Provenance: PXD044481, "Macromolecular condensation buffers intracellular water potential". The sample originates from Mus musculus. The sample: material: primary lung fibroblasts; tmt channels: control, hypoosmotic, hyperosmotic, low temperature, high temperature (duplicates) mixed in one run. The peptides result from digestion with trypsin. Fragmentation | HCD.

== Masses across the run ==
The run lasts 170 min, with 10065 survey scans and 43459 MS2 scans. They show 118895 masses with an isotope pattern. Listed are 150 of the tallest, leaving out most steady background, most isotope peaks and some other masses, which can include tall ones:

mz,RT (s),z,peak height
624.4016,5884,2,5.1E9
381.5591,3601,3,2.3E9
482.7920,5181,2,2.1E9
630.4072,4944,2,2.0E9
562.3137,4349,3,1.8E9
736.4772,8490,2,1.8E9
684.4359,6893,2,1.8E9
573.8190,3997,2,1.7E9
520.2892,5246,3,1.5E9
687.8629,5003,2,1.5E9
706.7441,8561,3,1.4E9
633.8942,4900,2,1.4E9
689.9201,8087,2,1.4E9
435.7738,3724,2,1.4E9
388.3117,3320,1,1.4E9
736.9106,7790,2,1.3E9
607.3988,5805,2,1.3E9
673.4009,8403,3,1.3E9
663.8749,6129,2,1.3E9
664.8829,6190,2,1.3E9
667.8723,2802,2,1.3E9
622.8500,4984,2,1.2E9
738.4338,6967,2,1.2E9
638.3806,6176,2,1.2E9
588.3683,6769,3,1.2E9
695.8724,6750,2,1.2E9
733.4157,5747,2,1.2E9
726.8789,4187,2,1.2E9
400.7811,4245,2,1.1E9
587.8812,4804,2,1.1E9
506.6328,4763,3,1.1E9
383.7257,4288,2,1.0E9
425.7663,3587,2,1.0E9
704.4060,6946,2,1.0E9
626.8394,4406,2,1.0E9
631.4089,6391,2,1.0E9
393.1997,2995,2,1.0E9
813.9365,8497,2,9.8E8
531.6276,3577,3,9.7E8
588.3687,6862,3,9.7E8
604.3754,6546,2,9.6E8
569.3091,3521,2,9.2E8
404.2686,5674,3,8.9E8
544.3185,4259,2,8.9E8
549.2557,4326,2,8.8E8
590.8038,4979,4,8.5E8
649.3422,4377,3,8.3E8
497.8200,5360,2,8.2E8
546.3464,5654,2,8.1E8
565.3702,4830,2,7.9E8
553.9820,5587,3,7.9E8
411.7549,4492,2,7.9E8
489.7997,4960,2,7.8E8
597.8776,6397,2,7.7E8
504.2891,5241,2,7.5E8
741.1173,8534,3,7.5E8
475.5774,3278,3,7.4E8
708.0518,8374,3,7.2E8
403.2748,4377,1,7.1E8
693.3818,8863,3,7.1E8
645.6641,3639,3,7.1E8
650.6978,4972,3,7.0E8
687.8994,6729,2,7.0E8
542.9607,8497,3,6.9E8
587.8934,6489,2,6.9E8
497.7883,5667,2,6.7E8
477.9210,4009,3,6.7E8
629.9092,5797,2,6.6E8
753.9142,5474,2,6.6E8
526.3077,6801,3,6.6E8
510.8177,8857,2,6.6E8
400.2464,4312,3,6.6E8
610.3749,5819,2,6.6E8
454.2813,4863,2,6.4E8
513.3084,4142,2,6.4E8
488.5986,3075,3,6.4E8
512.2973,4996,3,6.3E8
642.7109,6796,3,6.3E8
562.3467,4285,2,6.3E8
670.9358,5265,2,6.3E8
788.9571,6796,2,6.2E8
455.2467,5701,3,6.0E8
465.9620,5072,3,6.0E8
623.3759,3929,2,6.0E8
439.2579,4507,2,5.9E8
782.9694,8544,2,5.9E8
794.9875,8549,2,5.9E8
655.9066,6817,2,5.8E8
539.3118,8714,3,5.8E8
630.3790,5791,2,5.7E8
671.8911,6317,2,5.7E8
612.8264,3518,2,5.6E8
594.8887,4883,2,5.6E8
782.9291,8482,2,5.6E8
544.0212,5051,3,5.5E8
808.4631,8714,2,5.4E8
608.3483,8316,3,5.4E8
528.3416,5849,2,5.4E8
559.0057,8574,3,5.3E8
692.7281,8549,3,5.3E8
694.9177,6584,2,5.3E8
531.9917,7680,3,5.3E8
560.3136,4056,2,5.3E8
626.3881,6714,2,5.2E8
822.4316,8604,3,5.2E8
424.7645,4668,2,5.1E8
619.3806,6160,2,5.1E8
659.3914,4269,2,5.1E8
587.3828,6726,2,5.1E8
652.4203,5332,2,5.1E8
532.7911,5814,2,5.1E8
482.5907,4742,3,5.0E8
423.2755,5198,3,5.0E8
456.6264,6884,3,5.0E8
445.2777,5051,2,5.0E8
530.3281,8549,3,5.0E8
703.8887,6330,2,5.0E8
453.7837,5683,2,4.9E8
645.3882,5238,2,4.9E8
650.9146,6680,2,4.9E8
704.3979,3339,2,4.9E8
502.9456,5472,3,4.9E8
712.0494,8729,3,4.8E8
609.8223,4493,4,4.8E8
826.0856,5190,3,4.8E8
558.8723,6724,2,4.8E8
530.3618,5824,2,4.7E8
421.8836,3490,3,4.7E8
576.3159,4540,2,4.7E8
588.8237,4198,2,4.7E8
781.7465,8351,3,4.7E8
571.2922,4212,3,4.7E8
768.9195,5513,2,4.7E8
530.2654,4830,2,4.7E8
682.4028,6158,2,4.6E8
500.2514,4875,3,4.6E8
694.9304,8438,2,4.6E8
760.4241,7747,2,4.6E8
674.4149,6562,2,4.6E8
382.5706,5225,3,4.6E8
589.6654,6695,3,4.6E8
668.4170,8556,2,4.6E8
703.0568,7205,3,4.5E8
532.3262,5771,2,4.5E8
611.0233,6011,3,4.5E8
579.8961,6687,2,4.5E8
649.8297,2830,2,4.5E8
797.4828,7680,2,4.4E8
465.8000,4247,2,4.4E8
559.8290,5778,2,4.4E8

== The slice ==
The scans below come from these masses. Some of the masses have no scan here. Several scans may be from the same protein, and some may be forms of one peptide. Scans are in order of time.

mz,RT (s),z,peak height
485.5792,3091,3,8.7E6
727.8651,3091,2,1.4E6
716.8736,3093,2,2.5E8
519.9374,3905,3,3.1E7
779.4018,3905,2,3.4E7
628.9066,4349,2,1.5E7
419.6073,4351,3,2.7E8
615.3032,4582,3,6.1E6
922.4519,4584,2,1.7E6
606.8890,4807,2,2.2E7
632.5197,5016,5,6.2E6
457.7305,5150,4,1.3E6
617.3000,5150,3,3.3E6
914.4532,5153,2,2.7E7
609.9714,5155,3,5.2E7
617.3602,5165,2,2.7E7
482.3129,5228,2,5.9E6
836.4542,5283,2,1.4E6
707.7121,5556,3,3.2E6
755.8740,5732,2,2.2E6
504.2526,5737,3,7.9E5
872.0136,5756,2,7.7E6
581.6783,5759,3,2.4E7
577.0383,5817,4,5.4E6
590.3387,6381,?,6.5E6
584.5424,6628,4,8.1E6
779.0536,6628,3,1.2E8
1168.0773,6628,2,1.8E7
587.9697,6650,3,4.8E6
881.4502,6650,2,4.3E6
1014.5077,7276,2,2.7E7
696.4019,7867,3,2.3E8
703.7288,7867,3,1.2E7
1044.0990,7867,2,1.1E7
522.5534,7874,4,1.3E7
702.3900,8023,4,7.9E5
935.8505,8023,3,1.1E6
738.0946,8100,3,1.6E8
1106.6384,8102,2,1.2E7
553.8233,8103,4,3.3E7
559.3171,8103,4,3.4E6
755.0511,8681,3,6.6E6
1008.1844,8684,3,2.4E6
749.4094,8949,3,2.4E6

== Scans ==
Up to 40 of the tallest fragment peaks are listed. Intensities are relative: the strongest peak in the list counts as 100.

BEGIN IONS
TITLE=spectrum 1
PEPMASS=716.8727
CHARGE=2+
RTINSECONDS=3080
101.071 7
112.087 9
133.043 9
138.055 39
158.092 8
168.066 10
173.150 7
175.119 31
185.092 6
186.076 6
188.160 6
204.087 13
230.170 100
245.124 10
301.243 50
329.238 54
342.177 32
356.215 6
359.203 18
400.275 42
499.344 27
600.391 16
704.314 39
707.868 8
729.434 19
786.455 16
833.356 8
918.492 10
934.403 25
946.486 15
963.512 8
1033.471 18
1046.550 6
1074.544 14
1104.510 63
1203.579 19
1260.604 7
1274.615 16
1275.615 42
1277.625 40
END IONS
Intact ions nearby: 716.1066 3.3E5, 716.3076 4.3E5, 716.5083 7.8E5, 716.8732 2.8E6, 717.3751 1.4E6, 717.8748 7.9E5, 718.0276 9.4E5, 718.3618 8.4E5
Match: [TMT6plex]-VAVTEGC[Carbamidomethyl]QPSR
Assignment confidence: firm
Fragment assignments: 101.071 imm. Q; 112.087 imm. R-NH3; 133.043 imm. C(cam); 158.092 y1-NH3; 175.119 y1; 185.092 int(PS); 230.170 intact tag; 245.124 y2-NH3; 301.243 a1; 329.238 b1; 342.177 y3-NH3; 359.203 y3; 400.275 b2; 499.344 b3; 600.391 b4; 704.314 y6; 707.868 parent-H2O++; 729.434 b5; 786.455 b6; 833.356 y7; 918.492 a7; 934.403 y8; 946.486 b7; 1033.471 y9; 1046.550 a8; 1074.544 b8; 1104.510 y10

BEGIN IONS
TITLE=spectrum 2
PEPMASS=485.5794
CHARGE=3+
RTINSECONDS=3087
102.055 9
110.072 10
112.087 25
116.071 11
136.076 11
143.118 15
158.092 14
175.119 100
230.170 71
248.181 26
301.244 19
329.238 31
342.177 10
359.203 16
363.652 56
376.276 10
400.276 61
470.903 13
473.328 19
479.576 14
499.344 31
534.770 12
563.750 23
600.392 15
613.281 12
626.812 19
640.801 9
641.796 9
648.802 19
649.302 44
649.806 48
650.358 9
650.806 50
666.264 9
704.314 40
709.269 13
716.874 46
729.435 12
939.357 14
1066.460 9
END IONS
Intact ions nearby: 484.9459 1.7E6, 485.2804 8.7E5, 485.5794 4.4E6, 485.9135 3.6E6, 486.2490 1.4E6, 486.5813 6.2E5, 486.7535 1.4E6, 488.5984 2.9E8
Against scan 1, the neutral mass is about 21.99 Da heavier. The peaks in common include that scan's b1, b2, b3, b4, y1, y3 and y6.
Match: [TMT6plex]-VAVTEGC[Carbamidomethyl]QPSR + a sodium ion in place of a proton (+21.982 Da) (site open)
Assignment confidence: good
Fragment assignments: 112.087 imm. R-NH3; 158.092 y1-NH3; 175.119 y1; 230.170 intact tag; 301.244 a1; 329.238 b1; 342.177 y3-NH3; 359.203 y3; 400.276 b2; 479.576 parent-H2O+++; 499.344 b3; 563.750 y10++; 600.392 b4; 704.314 y6; 939.357 y8-NH3

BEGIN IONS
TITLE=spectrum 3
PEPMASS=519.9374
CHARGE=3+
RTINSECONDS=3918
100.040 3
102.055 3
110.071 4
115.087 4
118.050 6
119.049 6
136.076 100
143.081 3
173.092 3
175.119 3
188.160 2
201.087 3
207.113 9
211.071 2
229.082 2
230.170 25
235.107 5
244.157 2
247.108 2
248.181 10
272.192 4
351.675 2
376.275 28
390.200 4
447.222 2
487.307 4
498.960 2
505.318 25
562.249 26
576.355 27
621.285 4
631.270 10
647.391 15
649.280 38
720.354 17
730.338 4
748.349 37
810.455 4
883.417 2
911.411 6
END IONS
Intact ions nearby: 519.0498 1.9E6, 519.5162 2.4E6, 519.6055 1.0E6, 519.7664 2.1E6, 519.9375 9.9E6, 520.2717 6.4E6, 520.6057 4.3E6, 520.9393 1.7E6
Match: [TMT6plex]-C[Carbamidomethyl]GDSVYAAEK[TMT6plex]
Assignment confidence: firm
Fragment assignments: 102.055 imm. E; 115.087 int(AA-CO); 136.076 imm. Y; 143.081 int(AA); 173.092 int(AE-CO); 201.087 int(AE); 207.113 int(YA-CO); 230.170 intact tag; 235.107 int(YA); 244.157 y2-H2O++; 376.275 y1; 390.200 b1; 447.222 b2; 487.307 y2-H2O; 505.318 y2; 562.249 b3; 576.355 y3; 621.285 a4; 631.270 b4-H2O; 647.391 y4; 649.280 b4; 720.354 a5; 730.338 b5-H2O; 748.349 b5; 810.455 y5; 883.417 a6; 911.411 b6

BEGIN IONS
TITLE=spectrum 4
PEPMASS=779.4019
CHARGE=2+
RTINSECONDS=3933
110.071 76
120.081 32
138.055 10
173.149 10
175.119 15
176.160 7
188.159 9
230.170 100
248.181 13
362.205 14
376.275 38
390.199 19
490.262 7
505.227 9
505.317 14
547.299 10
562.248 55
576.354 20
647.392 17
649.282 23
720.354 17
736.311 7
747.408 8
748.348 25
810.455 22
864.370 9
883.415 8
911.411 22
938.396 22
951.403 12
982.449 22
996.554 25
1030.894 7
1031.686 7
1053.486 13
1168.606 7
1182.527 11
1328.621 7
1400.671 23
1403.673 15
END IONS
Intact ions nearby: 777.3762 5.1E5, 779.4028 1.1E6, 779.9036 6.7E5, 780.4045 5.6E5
Same neutral mass as scan 3, in a different charge state and at about the same time. Shared peaks include scan 3's b4, b5, b6, y1, y2, y3, y4 and y5.
Match: [TMT6plex]-C[Carbamidomethyl]GDSVYAAEK[TMT6plex]
Assignment confidence: firm
Fragment assignments: 230.170 intact tag; 362.205 a1; 376.275 y1; 390.199 b1; 490.262 y7-NH3++; 505.317 y2; 562.248 b3; 576.354 y3; 647.392 y4; 649.282 b4; 720.354 a5; 748.348 b5; 810.455 y5; 883.415 a6; 911.411 b6; 982.449 b7; 996.554 y7; 1053.486 b8; 1168.606 y9; 1182.527 b9

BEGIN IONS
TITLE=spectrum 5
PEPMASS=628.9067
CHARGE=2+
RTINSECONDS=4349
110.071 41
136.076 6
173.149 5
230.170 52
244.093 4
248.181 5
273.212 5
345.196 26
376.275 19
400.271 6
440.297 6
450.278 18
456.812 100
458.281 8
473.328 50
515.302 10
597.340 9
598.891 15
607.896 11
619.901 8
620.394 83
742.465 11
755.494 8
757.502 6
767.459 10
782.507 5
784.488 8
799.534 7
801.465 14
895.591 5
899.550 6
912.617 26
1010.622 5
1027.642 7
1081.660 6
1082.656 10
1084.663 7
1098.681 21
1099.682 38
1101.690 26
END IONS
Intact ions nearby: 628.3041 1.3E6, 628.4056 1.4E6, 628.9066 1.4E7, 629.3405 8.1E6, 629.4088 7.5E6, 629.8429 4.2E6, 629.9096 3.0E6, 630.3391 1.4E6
Match: [TMT6plex]-DLGLRPK[TMT6plex]
Assignment confidence: good
Fragment assignments: 230.170 intact tag; 345.196 b1; 376.275 y1; 400.271 y5++; 440.297 int(LGLR); 456.812 y6++; 458.281 b2; 473.328 y2; 515.302 b3; 619.901 parent-H2O++; 620.394 parent-NH3++; 767.459 b5-NH3; 782.507 y5-NH3; 784.488 b5; 799.534 y5; 895.591 y6-NH3; 912.617 y6

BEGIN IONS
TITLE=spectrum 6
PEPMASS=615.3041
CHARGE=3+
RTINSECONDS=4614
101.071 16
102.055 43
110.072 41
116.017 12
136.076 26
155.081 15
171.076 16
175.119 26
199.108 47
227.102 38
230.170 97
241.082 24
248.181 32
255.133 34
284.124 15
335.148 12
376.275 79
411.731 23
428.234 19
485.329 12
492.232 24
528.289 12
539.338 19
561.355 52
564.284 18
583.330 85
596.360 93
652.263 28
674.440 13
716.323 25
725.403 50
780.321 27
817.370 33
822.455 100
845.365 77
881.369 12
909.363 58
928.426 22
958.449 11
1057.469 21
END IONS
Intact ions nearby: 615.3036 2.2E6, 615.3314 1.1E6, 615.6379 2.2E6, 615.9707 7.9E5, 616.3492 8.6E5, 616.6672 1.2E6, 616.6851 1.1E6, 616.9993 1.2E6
Match: [TMT6plex]-M[Oxidation]DC[Carbamidomethyl]QEIPEGYK[TMT6plex]
Assignment confidence: firm
Fragment assignments: 101.071 imm. Q; 102.055 imm. E; 136.076 imm. Y; 230.170 intact tag; 284.124 int(PEG); 376.275 y1; 411.731 y5++; 428.234 b2-CH4SO; 492.232 b2; 539.338 y2; 596.360 y3; 652.263 b3; 716.323 b4-CH4SO; 725.403 y4; 780.321 b4; 822.455 y5; 845.365 b5-CH4SO; 881.369 a5; 909.363 b5; 958.449 b6-CH4SO

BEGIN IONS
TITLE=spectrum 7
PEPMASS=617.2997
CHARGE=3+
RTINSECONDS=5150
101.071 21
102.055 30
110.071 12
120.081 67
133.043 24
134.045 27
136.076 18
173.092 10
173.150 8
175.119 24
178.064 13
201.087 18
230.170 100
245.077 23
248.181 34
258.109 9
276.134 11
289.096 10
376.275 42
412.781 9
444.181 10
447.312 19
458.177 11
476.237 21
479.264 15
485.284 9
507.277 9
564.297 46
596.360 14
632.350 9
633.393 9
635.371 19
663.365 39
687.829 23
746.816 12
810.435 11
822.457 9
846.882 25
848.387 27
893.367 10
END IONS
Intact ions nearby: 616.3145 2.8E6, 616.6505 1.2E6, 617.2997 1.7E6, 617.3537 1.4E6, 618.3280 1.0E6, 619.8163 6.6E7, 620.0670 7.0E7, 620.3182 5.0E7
Match: not identified

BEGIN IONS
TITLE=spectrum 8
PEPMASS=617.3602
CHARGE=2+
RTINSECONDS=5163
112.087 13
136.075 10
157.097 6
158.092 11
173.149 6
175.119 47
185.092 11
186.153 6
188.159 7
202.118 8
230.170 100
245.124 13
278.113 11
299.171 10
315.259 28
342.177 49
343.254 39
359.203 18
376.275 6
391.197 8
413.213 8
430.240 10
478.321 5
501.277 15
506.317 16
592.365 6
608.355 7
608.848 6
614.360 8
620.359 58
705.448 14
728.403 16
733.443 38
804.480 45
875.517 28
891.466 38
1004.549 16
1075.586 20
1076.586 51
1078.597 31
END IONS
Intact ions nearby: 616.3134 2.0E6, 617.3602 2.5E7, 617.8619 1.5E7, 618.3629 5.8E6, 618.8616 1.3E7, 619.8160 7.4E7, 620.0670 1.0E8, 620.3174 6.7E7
Match: [TMT6plex]-LYNIAAPSR
Assignment confidence: firm
Fragment assignments: 112.087 imm. R-NH3; 136.075 imm. Y; 157.097 int(PS-CO); 158.092 y1-NH3; 175.119 y1; 185.092 int(PS); 230.170 intact tag; 245.124 y2-NH3; 278.113 int(YN); 299.171 y6-NH3++; 315.259 a1; 342.177 y3-NH3; 343.254 b1; 359.203 y3; 391.197 int(YNI); 413.213 y4-NH3; 430.240 y4; 478.321 a2; 501.277 y5; 506.317 b2; 592.365 a3; 608.355 parent-H2O++; 608.848 parent-NH3++; 614.360 y6; 620.359 b3; 705.448 a4; 728.403 y7; 733.443 b4; 804.480 b5; 875.517 b6; 891.466 y8

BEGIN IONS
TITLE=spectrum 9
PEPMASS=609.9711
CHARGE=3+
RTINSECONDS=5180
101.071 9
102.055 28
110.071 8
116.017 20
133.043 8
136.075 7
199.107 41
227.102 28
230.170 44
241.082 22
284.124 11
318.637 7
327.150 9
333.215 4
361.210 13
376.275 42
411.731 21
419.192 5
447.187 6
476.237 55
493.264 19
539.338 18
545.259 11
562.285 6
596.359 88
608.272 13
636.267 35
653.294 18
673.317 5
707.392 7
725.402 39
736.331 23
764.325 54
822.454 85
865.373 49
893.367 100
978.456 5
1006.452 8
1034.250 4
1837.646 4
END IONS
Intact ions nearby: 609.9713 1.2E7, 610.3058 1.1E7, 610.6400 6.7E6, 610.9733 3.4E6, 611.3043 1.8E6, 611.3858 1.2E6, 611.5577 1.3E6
Compared with scan 6, the neutral mass is about 16.00 Da lighter. The peaks in common include that scan's y1, y2, y3, y4, y5 and y5++. Moved by the same mass: scan 6's b2 to 476.237, b3 to 636.267, b4 to 764.325, b5 to 893.367.
Match: [TMT6plex]-MDC[Carbamidomethyl]QEIPEGYK[TMT6plex]
Assignment confidence: firm
Fragment assignments: 101.071 imm. Q; 102.055 imm. E; 133.043 imm. C(cam); 136.075 imm. Y; 199.107 int(PE-CO); 227.102 int(PE); 230.170 intact tag; 284.124 int(PEG); 333.215 a1; 361.210 b1; 376.275 y1; 411.731 y5++; 447.187 int(PEGY); 476.237 b2; 539.338 y2; 596.359 y3; 608.272 a3; 636.267 b3; 707.392 y4-H2O; 725.402 y4; 736.331 a4; 764.325 b4; 822.454 y5; 865.373 a5; 893.367 b5; 978.456 a6; 1006.452 b6

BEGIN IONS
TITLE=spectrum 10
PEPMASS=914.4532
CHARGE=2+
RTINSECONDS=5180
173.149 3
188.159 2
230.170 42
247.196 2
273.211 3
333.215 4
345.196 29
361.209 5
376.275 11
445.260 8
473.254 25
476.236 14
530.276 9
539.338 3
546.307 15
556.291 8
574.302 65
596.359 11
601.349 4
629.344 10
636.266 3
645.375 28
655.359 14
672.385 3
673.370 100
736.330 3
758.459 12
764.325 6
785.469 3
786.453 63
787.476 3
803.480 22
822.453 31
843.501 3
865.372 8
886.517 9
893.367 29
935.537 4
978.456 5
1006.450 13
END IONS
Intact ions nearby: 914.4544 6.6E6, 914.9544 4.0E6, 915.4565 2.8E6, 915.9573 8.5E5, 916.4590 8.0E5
Same neutral mass as scan 9, at another charge and at about the same time. Recurring here: that scan's b3, b4, b5, b6, y1, y2, y3 and y5.
Match: [TMT6plex]-MDC[Carbamidomethyl]QEIPEGYK[TMT6plex]
Assignment confidence: firm
Fragment assignments: 230.170 intact tag; 333.215 a1; 361.209 b1; 376.275 y1; 476.236 b2; 539.338 y2; 596.359 y3; 636.266 b3; 736.330 a4; 764.325 b4; 822.453 y5; 865.372 a5; 893.367 b5; 935.537 y6; 978.456 a6; 1006.450 b6

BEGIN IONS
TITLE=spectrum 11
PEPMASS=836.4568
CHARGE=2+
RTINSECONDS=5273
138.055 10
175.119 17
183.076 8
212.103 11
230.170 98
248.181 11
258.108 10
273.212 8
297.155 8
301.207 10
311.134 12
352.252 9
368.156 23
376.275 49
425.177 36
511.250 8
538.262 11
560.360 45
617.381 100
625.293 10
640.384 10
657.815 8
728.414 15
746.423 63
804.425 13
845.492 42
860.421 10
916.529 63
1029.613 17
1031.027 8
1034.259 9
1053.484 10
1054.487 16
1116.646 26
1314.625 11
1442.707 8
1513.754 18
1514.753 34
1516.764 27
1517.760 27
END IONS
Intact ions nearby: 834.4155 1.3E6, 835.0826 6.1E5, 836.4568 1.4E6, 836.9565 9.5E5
Match: EAGAGGLSIAVEGPSK[TMT6plex]
Assignment confidence: firm
Fragment assignments: 183.076 b2-H2O; 230.170 intact tag; 258.108 b3; 311.134 b4-H2O; 368.156 b5-H2O; 376.275 y1; 425.177 b6-H2O; 538.262 b7-H2O; 560.360 y3; 617.381 y4; 625.293 b8-H2O; 728.414 y5-H2O; 746.423 y5; 845.492 y6; 916.529 y7; 1029.613 y8; 1116.646 y9

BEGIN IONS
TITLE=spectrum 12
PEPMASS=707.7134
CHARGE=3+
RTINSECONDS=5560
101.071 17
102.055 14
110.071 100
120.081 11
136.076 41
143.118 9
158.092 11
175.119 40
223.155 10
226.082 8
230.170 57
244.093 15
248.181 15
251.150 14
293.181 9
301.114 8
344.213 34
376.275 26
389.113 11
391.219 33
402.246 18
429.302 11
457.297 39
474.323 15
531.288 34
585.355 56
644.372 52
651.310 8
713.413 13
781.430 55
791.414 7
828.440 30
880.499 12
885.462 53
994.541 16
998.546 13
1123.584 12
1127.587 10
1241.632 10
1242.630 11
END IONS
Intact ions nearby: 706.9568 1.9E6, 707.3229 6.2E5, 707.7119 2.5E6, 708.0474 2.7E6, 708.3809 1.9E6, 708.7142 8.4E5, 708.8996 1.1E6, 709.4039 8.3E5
Match: [TMT6plex]-NLQQDGLENVHLEQVR
Assignment confidence: firm
Fragment assignments: 101.071 imm. Q; 102.055 imm. E; 110.071 imm. H; 158.092 y1-NH3; 175.119 y1; 223.155 int(HL-CO); 230.170 intact tag; 244.093 int(QD); 251.150 int(HL); 301.114 int(QDG); 344.213 b1; 391.219 y6++; 402.246 y3; 429.302 a2; 457.297 b2; 531.288 y4; 585.355 b3; 644.372 y5; 713.413 b4; 781.430 y6; 828.440 b5; 880.499 y7; 885.462 b6; 994.541 y8; 998.546 b7; 1123.584 y9; 1127.587 b8; 1241.632 b9; 1242.630 b9 13C

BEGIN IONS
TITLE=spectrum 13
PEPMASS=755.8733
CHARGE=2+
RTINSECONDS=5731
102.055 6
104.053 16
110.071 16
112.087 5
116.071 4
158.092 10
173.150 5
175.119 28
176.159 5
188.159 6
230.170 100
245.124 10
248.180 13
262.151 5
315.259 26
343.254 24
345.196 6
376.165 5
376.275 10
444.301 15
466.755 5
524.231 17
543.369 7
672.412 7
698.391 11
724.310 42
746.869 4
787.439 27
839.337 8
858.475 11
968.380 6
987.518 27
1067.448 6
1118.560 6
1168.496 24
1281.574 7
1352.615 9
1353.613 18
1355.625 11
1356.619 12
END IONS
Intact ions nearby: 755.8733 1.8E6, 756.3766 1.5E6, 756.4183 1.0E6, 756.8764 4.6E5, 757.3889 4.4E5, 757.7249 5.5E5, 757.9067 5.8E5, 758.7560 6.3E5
Match: [TMT6plex]-ITVEDAEMMSR
Assignment confidence: firm
Fragment assignments: 102.055 imm. E; 104.053 imm. M; 112.087 imm. R-NH3; 158.092 y1-NH3; 175.119 y1; 230.170 intact tag; 245.124 y2-NH3; 262.151 y2; 315.259 a1; 343.254 b1; 376.165 y3-NH3; 444.301 b2; 524.231 y4; 543.369 b3; 672.412 b4; 724.310 y6; 746.869 parent-H2O++; 787.439 b5; 839.337 y7; 858.475 b6; 968.380 y8; 987.518 b7; 1067.448 y9; 1118.560 b8; 1168.496 y10

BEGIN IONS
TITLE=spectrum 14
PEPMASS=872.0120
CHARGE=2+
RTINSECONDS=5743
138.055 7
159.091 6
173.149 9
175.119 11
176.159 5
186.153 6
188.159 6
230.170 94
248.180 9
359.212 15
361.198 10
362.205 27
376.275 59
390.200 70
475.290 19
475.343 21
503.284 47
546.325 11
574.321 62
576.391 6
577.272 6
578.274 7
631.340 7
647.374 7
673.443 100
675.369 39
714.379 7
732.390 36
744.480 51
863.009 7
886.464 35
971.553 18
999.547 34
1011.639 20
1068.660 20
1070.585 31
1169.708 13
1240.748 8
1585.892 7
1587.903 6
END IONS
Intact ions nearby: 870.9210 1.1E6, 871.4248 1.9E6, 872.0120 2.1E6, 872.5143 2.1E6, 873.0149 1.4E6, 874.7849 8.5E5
Match: [TMT6plex]-C[Carbamidomethyl]LATGPGIAPTVK[TMT6plex]
Assignment confidence: firm
Fragment assignments: 230.170 intact tag; 362.205 a1; 376.275 y1; 390.200 b1; 475.290 a2; 475.343 y2; 503.284 b2; 546.325 a3; 574.321 b3; 576.391 y3; 647.374 a4; 673.443 y4; 675.369 b4; 714.379 b5-H2O; 732.390 b5; 744.480 y5; 863.009 parent-H2O++; 886.464 b7; 971.553 a8; 999.547 b8; 1011.639 y8; 1068.660 y9; 1070.585 b9; 1169.708 y10; 1240.748 y11

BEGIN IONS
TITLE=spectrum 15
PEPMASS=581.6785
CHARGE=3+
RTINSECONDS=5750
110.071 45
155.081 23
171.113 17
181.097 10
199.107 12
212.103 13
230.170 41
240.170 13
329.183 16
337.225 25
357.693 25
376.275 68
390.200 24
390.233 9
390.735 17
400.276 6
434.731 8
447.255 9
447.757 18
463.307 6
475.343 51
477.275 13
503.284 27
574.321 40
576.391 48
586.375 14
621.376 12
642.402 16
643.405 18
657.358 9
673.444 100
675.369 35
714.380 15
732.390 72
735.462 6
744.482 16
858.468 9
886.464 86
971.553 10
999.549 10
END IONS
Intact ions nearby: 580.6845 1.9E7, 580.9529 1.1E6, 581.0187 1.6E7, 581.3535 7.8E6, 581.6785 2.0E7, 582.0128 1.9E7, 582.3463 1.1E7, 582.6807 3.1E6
The same neutral mass as scan 14, at another charge and at about the same time. The peaks in common include scan 14's b5, b7, b8, y1, y2, y3, y4 and y5.
Match: [TMT6plex]-C[Carbamidomethyl]LATGPGIAPTVK[TMT6plex]
Assignment confidence: firm
Fragment assignments: 155.081 int(GP); 171.113 int(GI); 181.097 int(PT-H2O); 199.107 int(PT); 212.103 int(GPG); 230.170 intact tag; 337.225 y4++; 376.275 y1; 390.200 b1; 475.343 y2; 503.284 b2; 574.321 b3; 576.391 y3; 657.358 b4-H2O; 673.444 y4; 675.369 b4; 714.380 b5-H2O; 732.390 b5; 744.482 y5; 858.468 a7; 886.464 b7; 971.553 a8; 999.549 b8

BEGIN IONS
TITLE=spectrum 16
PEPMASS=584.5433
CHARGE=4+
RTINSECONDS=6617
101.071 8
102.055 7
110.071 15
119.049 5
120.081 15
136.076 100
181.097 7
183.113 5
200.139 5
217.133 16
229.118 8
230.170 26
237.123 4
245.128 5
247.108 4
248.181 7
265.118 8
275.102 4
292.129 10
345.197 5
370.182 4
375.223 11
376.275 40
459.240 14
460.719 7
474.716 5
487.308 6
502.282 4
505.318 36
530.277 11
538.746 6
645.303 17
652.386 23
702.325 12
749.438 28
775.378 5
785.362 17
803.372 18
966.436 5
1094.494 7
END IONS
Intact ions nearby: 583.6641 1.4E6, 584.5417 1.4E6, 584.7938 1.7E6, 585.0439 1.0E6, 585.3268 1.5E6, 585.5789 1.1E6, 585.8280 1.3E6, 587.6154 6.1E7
Match: [TMT6plex]-DNADGTYQVEYTPFEK[TMT6plex]
Assignment confidence: firm
Fragment assignments: 101.071 imm. Q; 102.055 imm. E; 120.081 imm. F; 136.076 imm. Y; 217.133 int(PF-CO); 229.118 int(VE); 230.170 intact tag; 237.123 int(TY-CO); 245.128 int(PF); 247.108 int(TY-H2O); 265.118 int(TY); 292.129 int(YQ); 345.197 b1; 375.223 y4++; 376.275 y1; 459.240 b2; 487.308 y2-H2O; 502.282 a3; 505.318 y2; 530.277 b3; 645.303 b4; 652.386 y3; 702.325 b5; 749.438 y4; 775.378 a6; 785.362 b6-H2O; 803.372 b6; 966.436 b7; 1094.494 b8

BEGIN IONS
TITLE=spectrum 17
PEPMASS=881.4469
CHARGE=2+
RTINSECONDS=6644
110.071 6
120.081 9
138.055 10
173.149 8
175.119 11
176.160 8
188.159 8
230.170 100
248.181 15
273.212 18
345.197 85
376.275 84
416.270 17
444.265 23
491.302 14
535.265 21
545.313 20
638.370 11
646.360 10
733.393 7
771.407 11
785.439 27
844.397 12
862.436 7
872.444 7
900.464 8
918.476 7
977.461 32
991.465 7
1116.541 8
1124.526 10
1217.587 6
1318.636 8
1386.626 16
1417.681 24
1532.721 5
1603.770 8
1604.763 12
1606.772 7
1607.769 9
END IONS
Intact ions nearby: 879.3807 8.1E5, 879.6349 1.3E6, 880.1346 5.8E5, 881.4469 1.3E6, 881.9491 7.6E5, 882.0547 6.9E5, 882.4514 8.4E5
Match: [TMT6plex]-DVTTSEDFFDK[TMT6plex]
Assignment confidence: firm
Fragment assignments: 120.081 imm. F; 230.170 intact tag; 345.197 b1; 376.275 y1; 416.270 a2; 444.265 b2; 491.302 y2; 545.313 b3; 638.370 y3; 646.360 b4; 733.393 b5; 785.439 y4; 862.436 b6; 872.444 parent-H2O++; 900.464 y5; 977.461 b7; 1116.541 y7; 1124.526 b8; 1217.587 y8; 1318.636 y9; 1386.626 b10

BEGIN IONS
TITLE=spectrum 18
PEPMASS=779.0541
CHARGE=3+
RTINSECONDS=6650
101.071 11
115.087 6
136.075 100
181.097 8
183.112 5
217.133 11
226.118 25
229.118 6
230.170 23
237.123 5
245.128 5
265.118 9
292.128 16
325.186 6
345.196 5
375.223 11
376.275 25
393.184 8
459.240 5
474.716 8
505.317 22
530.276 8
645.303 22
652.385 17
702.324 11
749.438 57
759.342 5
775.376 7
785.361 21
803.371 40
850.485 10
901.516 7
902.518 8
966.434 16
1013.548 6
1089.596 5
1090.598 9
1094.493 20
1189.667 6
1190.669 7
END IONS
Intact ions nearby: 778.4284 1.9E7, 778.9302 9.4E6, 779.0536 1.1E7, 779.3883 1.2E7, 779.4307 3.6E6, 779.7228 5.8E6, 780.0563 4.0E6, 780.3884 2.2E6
Same neutral mass as scan 16, at another charge. Recurring here: scan 16's b6, b7, b8, y1, y2, y3, y4 and y4++.
Match: [TMT6plex]-DNADGTYQVEYTPFEK[TMT6plex]
Assignment confidence: firm
Fragment assignments: 101.071 imm. Q; 136.075 imm. Y; 217.133 int(PF-CO); 229.118 int(VE); 230.170 intact tag; 237.123 int(TY-CO); 245.128 int(PF); 265.118 int(TY); 292.128 int(YQ); 345.196 b1; 375.223 y4++; 376.275 y1; 459.240 b2; 505.317 y2; 530.276 b3; 645.303 b4; 652.385 y3; 702.324 b5; 749.438 y4; 775.376 a6; 785.361 b6-H2O; 803.371 b6; 850.485 y5; 966.434 b7; 1013.548 y6; 1094.493 b8

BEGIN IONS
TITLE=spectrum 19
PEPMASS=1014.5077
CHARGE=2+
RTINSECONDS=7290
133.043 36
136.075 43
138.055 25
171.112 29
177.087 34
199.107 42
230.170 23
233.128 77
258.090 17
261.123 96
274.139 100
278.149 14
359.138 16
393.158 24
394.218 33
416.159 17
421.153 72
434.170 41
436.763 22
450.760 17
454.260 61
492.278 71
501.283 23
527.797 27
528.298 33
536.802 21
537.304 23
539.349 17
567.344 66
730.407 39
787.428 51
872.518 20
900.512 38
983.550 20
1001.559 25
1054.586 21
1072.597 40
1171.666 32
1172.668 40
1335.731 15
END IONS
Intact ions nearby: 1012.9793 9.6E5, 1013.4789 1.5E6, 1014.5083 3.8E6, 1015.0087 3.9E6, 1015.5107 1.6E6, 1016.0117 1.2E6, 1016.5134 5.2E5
Match: unknown

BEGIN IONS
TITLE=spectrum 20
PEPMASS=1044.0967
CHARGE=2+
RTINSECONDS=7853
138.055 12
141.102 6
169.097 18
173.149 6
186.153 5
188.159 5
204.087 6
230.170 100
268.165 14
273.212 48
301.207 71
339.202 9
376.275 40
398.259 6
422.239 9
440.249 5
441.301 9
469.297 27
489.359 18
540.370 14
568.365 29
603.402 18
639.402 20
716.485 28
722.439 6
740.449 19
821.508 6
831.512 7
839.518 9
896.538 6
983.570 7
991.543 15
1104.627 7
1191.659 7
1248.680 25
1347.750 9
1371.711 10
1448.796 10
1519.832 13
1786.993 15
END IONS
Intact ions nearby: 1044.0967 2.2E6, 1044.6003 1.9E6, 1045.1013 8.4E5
Match: [TMT6plex]-APAVATVGSIC[Carbamidomethyl]DLNLK[TMT6plex]
Assignment confidence: firm
Fragment assignments: 141.102 int(PA-CO); 169.097 int(PA); 230.170 intact tag; 268.165 int(PAV); 273.212 a1; 301.207 b1; 339.202 int(PAVA); 376.275 y1; 398.259 b2; 440.249 int(PAVAT); 441.301 a3; 469.297 b3; 489.359 y2; 540.370 a4; 568.365 b4; 603.402 y3; 639.402 b5; 716.485 y4; 722.439 b6-H2O; 740.449 b6; 821.508 b7-H2O; 831.512 y5; 839.518 b7; 896.538 b8; 983.570 b9; 991.543 y6; 1104.627 y7; 1191.659 y8; 1248.680 y9; 1347.750 y10; 1371.711 b12; 1448.796 y11; 1519.832 y12; 1786.993 y15

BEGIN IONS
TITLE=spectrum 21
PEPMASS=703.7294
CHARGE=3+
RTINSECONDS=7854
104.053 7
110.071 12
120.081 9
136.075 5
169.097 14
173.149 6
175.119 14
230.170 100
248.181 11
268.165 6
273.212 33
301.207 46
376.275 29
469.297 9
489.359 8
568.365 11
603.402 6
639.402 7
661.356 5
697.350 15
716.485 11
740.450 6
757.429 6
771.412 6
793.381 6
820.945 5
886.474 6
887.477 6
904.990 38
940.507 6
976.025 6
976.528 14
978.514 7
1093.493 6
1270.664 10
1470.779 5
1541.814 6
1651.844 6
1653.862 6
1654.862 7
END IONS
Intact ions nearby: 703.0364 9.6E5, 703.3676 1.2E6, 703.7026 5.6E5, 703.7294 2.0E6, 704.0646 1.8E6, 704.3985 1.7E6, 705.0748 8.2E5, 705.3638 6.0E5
Against scan 20, the neutral mass is about 21.99 Da heavier. Recurring here: that scan's b3, b4, b5, b6, y1, y2, y3 and y4. Shifted by that mass: that scan's y9 to 1270.664, y11 to 1470.779, y12 to 1541.814.
Match: [TMT6plex]-APAVATVGSIC[Carbamidomethyl]DLNLK[TMT6plex] and a sodium ion in place of a proton (+21.982 Da), position not fixed by the fragments
Assignment confidence: good
Fragment assignments: 169.097 int(PA); 230.170 intact tag; 268.165 int(PAV); 273.212 a1; 301.207 b1; 376.275 y1; 469.297 b3; 489.359 y2; 568.365 b4; 603.402 y3; 639.402 b5; 716.485 y4; 740.450 b6; 771.412 y12++; 820.945 y13++; 904.990 y15++; 1270.664 y9; 1470.779 y11; 1541.814 y12

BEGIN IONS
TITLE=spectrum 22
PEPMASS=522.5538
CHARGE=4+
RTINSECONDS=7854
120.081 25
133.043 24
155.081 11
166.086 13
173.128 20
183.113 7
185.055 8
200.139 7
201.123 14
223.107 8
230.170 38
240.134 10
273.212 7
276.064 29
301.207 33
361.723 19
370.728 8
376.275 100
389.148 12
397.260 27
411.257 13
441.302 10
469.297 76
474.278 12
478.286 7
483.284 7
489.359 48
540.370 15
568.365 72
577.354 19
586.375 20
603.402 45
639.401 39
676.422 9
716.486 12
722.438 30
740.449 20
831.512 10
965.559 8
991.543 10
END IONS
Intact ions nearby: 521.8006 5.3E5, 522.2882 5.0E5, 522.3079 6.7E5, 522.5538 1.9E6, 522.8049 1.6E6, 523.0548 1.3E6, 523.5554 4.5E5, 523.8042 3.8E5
The same neutral mass as scan 20, at another charge and at about the same time. Shared peaks include that scan's b5, b6, y1, y2, y3, y4, y5 and y6.
Match: [TMT6plex]-APAVATVGSIC[Carbamidomethyl]DLNLK[TMT6plex]
Assignment confidence: firm
Fragment assignments: 133.043 imm. C(cam); 173.128 int(TV-CO); 183.113 int(TV-H2O); 201.123 int(TV); 230.170 intact tag; 273.212 a1; 276.064 int(C[Carbamidomethyl]D); 301.207 b1; 376.275 y1; 389.148 int(IC[Carbamidomethyl]D); 441.302 a3; 469.297 b3; 489.359 y2; 540.370 a4; 568.365 b4; 586.375 y3-NH3; 603.402 y3; 639.401 b5; 716.486 y4; 722.438 b6-H2O; 740.449 b6; 831.512 y5; 965.559 b9-H2O; 991.543 y6

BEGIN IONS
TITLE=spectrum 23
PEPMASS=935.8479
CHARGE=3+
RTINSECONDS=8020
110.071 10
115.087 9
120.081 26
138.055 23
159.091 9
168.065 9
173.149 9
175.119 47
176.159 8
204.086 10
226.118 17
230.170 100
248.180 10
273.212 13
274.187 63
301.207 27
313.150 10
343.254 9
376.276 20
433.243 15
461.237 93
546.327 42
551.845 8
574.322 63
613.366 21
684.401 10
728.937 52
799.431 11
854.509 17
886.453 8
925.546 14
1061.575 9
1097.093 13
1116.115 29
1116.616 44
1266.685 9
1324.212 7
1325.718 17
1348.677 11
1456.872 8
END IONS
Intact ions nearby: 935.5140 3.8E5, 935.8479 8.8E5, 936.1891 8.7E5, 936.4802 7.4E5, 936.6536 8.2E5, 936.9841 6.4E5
Match: [TMT6plex]-AC[Carbamidomethyl]IPQSFTVDSSK[TMT6plex]AGLAPLEVR isolated at M+1
Assignment confidence: firm
Fragment assignments: 120.081 imm. F; 175.119 y1; 226.118 int(PQ); 230.170 intact tag; 273.212 a1; 274.187 y2; 301.207 b1; 313.150 int(PQS); 433.243 a2; 461.237 b2; 546.327 a3; 574.322 b3; 613.366 y5; 684.401 y6; 728.937 y12++; 799.431 b5; 854.509 y8; 925.546 y9; 1116.115 y19++; 1116.616 y19++ 13C; 1348.677 b10; 1456.872 y12

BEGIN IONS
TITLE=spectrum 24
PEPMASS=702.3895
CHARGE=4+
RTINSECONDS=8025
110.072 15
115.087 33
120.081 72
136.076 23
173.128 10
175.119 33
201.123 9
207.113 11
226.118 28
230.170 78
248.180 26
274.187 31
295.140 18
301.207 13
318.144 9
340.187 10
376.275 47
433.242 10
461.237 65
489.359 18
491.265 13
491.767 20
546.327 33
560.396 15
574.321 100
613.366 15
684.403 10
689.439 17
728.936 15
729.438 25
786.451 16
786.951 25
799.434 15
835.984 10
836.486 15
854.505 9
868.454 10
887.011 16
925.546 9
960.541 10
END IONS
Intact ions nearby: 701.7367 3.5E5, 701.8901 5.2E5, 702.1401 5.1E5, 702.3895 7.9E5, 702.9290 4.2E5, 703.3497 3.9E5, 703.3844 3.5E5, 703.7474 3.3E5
Match: [TMT6plex]-AC[Carbamidomethyl]IPQSFTVDSSK[TMT6plex]AGLAPLEVR isolated at M+2
Assignment confidence: firm
Fragment assignments: 120.081 imm. F; 173.128 int(TV-CO); 175.119 y1; 201.123 int(TV); 226.118 int(PQ); 230.170 intact tag; 274.187 y2; 301.207 b1; 340.187 int(PLE); 433.242 a2; 461.237 b2; 546.327 a3; 574.321 b3; 613.366 y5; 684.403 y6; 728.936 y12++; 729.438 y12++ 13C; 786.451 y13++; 786.951 y13++ 13C; 799.434 b5; 835.984 y14++; 836.486 y14++ 13C; 854.505 y8; 868.454 b6-H2O; 925.546 y9

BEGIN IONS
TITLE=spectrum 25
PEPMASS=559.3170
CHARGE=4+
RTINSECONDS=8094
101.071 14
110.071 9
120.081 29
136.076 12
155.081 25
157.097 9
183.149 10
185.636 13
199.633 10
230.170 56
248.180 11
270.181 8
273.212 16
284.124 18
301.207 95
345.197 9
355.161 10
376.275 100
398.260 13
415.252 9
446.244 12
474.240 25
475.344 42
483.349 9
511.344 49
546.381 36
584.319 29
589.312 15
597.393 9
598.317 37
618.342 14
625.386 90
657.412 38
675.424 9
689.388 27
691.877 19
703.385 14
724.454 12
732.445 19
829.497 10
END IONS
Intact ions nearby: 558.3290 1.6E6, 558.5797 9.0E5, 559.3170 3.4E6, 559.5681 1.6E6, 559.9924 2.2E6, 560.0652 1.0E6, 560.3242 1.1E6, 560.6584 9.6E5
Match: no peptide assigned

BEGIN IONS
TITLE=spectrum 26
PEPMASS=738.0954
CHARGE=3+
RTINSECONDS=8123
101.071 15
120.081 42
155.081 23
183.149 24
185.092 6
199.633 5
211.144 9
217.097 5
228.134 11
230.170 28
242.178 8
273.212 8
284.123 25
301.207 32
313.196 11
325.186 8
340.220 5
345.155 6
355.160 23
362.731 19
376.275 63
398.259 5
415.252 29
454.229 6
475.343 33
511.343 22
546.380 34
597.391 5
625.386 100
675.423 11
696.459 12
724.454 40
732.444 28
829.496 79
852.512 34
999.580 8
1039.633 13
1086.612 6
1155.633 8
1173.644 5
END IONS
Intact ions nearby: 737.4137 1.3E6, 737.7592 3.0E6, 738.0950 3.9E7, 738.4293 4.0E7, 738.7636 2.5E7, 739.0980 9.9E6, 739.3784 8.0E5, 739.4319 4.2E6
Match: [TMT6plex]-APLNVQFSSPLPGEAVK[TMT6plex]
Assignment confidence: firm
Fragment assignments: 101.071 imm. Q; 120.081 imm. F; 155.081 int(PG); 183.149 int(PL-CO); 185.092 int(SP); 211.144 int(PL); 228.134 int(LN); 230.170 intact tag; 273.212 a1; 284.123 int(PGE); 301.207 b1; 325.186 int(PLN); 355.160 int(PGEA); 376.275 y1; 398.259 b2; 415.252 y6++; 454.229 int(PGEAV); 475.343 y2; 511.343 b3; 546.380 y3; 597.391 a4; 625.386 b4; 675.423 y4; 696.459 a5; 724.454 b5; 732.444 y5; 829.496 y6; 852.512 b6; 999.580 b7; 1039.633 y8; 1086.612 b8; 1155.633 b9-H2O; 1173.644 b9

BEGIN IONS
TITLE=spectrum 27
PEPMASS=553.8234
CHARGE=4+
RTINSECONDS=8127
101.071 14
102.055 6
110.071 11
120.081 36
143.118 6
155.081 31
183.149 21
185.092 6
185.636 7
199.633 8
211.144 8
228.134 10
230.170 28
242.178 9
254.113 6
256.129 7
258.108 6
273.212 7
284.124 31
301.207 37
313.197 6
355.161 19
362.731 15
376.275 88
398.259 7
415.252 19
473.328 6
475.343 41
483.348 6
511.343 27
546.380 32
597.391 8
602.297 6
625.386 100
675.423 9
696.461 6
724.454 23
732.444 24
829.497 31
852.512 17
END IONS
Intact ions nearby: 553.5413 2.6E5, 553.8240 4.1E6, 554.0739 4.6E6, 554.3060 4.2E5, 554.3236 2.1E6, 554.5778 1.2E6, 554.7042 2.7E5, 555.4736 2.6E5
The same neutral mass as scan 26, in a different charge state and at about the same time. Recurring here: scan 26's b6, y1, y2, y3, y4, y5, y6 and y6++.
Match: [TMT6plex]-APLNVQFSSPLPGEAVK[TMT6plex]
Assignment confidence: firm
Fragment assignments: 101.071 imm. Q; 102.055 imm. E; 120.081 imm. F; 155.081 int(PG); 183.149 int(PL-CO); 185.092 int(SP); 211.144 int(PL); 228.134 int(LN); 230.170 intact tag; 258.108 int(GEA); 273.212 a1; 284.124 int(PGE); 301.207 b1; 355.161 int(PGEA); 376.275 y1; 398.259 b2; 415.252 y6++; 475.343 y2; 483.348 a3; 511.343 b3; 546.380 y3; 597.391 a4; 625.386 b4; 675.423 y4; 696.461 a5; 724.454 b5; 732.444 y5; 829.497 y6; 852.512 b6

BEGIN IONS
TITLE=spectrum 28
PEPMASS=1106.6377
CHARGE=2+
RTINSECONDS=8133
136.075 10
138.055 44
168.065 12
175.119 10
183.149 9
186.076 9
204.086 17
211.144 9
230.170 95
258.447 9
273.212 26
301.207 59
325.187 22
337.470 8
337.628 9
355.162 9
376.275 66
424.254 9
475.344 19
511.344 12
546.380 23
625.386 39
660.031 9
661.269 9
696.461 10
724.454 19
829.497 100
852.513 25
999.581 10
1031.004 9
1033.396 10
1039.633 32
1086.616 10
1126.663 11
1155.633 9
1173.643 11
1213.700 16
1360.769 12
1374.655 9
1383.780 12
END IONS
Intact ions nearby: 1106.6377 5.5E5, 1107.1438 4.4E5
The same neutral mass as scan 26, in a different charge state and at about the same time. The peaks in common include that scan's b7, b8, b9, y1, y2, y3, y6 and y8.
Match: [TMT6plex]-APLNVQFSSPLPGEAVK[TMT6plex]
Assignment confidence: firm
Fragment assignments: 183.149 int(PL-CO); 211.144 int(PL); 230.170 intact tag; 273.212 a1; 301.207 b1; 325.187 int(PLN); 355.162 int(PGEA); 376.275 y1; 424.254 int(PLNV); 475.344 y2; 511.344 b3; 546.380 y3; 625.386 b4; 696.461 a5; 724.454 b5; 829.497 y6; 852.513 b6; 999.581 b7; 1039.633 y8; 1086.616 b8; 1126.663 y9; 1155.633 b9-H2O; 1173.643 b9; 1213.700 y10; 1360.769 y11; 1383.780 b11

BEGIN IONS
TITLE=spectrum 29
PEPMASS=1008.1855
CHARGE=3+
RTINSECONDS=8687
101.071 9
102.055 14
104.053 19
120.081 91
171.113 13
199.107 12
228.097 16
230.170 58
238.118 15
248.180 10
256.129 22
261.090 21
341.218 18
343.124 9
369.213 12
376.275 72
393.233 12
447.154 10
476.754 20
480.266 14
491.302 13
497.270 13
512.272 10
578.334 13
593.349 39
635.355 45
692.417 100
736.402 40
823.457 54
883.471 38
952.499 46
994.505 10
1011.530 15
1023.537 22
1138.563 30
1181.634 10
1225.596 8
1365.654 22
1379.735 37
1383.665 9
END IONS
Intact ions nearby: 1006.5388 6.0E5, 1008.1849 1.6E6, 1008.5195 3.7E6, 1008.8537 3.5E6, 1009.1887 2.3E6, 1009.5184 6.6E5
Match: [TMT6plex]-YSLVMEADSGTFLPTGLQFTGSDK[TMT6plex]
Assignment confidence: firm
Fragment assignments: 101.071 imm. Q; 102.055 imm. E; 104.053 imm. M; 120.081 imm. F; 171.113 int(GL); 199.107 int(PT); 230.170 intact tag; 238.118 int(PTG-H2O); 256.129 int(PTG); 261.090 int(ME); 369.213 int(LPTG); 376.275 y1; 393.233 b1; 447.154 int(MEAD); 480.266 b2; 491.302 y2; 497.270 int(PTGLQ); 578.334 y3; 593.349 b3; 635.355 y4; 692.417 b4; 736.402 y5; 823.457 b5; 883.471 y6; 952.499 b6; 994.505 y7-NH3; 1011.530 y7; 1023.537 b7; 1138.563 b8; 1181.634 y9; 1225.596 b9; 1365.654 b11-H2O; 1379.735 y11; 1383.665 b11

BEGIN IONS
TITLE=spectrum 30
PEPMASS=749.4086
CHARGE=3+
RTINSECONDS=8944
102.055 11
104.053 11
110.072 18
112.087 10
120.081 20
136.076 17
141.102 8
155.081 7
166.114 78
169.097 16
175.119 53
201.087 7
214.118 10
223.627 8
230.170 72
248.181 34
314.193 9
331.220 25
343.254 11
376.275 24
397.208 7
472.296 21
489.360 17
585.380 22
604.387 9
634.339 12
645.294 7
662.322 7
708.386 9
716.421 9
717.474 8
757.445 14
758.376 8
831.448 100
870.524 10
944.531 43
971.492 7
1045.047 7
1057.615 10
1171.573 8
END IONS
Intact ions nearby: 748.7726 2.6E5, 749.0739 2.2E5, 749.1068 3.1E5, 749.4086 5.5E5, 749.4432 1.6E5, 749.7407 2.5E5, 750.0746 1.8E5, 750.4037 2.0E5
Match: [TMT6plex]-LELMDIIAENVLSEDRR isolated at M+1
Assignment confidence: firm
Fragment assignments: 102.055 imm. E; 104.053 imm. M; 112.087 imm. R-NH3; 166.114 y2++; 175.119 y1; 201.087 int(AE); 214.118 int(NV); 223.627 y3++; 230.170 intact tag; 314.193 y2-NH3; 331.220 y2; 343.254 b1; 472.296 b2; 585.380 b3; 645.294 y5-NH3; 662.322 y5; 716.421 b4; 758.376 y6-NH3; 831.448 b5; 944.531 b6; 971.492 y8-NH3; 1057.615 b7; 1171.573 y10-NH3

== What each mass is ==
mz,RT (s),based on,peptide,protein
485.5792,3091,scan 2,[TMT6plex]-VAVTEGC[Carbamidomethyl]QPSR with a sodium ion in place of a proton (+21.982 Da); the site is not settled,Flnb
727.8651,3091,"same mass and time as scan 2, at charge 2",[TMT6plex]-VAVTEGC[Carbamidomethyl]QPSR with a sodium ion in place of a proton (+21.982 Da) (unlocalised),Flnb
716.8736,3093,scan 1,[TMT6plex]-VAVTEGC[Carbamidomethyl]QPSR,Flnb
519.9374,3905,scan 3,[TMT6plex]-C[Carbamidomethyl]GDSVYAAEK[TMT6plex],Csrp2
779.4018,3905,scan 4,[TMT6plex]-C[Carbamidomethyl]GDSVYAAEK[TMT6plex],Csrp2
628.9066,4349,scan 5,[TMT6plex]-DLGLRPK[TMT6plex],Cpq
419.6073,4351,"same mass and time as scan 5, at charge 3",[TMT6plex]-DLGLRPK[TMT6plex],Cpq
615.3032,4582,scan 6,[TMT6plex]-M[Oxidation]DC[Carbamidomethyl]QEIPEGYK[TMT6plex],Flnb
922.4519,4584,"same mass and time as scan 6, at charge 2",[TMT6plex]-M[Oxidation]DC[Carbamidomethyl]QEIPEGYK[TMT6plex],Flnb
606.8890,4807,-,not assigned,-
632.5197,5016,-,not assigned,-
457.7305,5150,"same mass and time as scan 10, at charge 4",[TMT6plex]-MDC[Carbamidomethyl]QEIPEGYK[TMT6plex],Flnb
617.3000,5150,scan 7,not assigned,-
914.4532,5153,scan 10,[TMT6plex]-MDC[Carbamidomethyl]QEIPEGYK[TMT6plex],Flnb
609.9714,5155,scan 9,[TMT6plex]-MDC[Carbamidomethyl]QEIPEGYK[TMT6plex],Flnb
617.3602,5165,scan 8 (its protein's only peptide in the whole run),[TMT6plex]-LYNIAAPSR,Abhd12 (rests on one peptide)
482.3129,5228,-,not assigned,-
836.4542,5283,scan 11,EAGAGGLSIAVEGPSK[TMT6plex],Flnb (or a close relative)
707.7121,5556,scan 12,[TMT6plex]-NLQQDGLENVHLEQVR,Cpq
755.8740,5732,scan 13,[TMT6plex]-ITVEDAEMMSR,Cpq
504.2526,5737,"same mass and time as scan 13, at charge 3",[TMT6plex]-ITVEDAEMMSR,Cpq
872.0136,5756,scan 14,[TMT6plex]-C[Carbamidomethyl]LATGPGIAPTVK[TMT6plex],Flnb
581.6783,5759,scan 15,[TMT6plex]-C[Carbamidomethyl]LATGPGIAPTVK[TMT6plex],Flnb
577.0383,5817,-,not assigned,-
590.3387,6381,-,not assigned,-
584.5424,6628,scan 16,[TMT6plex]-DNADGTYQVEYTPFEK[TMT6plex],Flnb
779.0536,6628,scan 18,[TMT6plex]-DNADGTYQVEYTPFEK[TMT6plex],Flnb
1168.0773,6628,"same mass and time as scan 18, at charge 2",[TMT6plex]-DNADGTYQVEYTPFEK[TMT6plex],Flnb
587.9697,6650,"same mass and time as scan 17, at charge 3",[TMT6plex]-DVTTSEDFFDK[TMT6plex],Vps33a
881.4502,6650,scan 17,[TMT6plex]-DVTTSEDFFDK[TMT6plex],Vps33a
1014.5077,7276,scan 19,not assigned,-
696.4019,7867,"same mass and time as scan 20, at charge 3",[TMT6plex]-APAVATVGSIC[Carbamidomethyl]DLNLK[TMT6plex],Flnb
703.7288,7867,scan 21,[TMT6plex]-APAVATVGSIC[Carbamidomethyl]DLNLK[TMT6plex] with a sodium ion in place of a proton (+21.982 Da) (unlocalised),Flnb
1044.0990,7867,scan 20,[TMT6plex]-APAVATVGSIC[Carbamidomethyl]DLNLK[TMT6plex],Flnb
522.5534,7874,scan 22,[TMT6plex]-APAVATVGSIC[Carbamidomethyl]DLNLK[TMT6plex],Flnb
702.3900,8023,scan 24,[TMT6plex]-AC[Carbamidomethyl]IPQSFTVDSSK[TMT6plex]AGLAPLEVR isolated at M+2,Flnb
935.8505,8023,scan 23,[TMT6plex]-AC[Carbamidomethyl]IPQSFTVDSSK[TMT6plex]AGLAPLEVR isolated at M+1,Flnb
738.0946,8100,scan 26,[TMT6plex]-APLNVQFSSPLPGEAVK[TMT6plex],Flnb
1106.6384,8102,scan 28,[TMT6plex]-APLNVQFSSPLPGEAVK[TMT6plex],Flnb
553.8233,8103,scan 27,[TMT6plex]-APLNVQFSSPLPGEAVK[TMT6plex],Flnb
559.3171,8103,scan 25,not assigned,-
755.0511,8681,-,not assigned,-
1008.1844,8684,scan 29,[TMT6plex]-YSLVMEADSGTFLPTGLQFTGSDK[TMT6plex],Cpq
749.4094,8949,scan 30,[TMT6plex]-LELMDIIAENVLSEDRR isolated at M+1,Vps33a

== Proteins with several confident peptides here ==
- Scans 1, 2, 6, 9, 10, 11, 14, 15, 16, 18, 20, 21, 22, 23, 24, 26, 27 and 28: 8 peptides of Filamin-B (Flnb, Q80X90). These scans cover residues 878-894, 1284-1299, 1320-1330, 1437-1458, 1617-1629, 2105-2120, 2220-2235 and 2429-2439 of its 2602 residues. 1 of the peptides could also come from a close relative.
- Scans 5, 12, 13 and 29: 4 peptides of Carboxypeptidase Q (Cpq, Q9WVJ3). These scans cover residues 92-107, 232-242, 317-323 and 355-378 of its 470 residues.
- Scans 17 and 30: 2 peptides of Vacuolar protein sorting-associated protein 33A (Vps33a, Q9D2N9). These scans cover residues 87-103 and 365-375 of its 598 residues.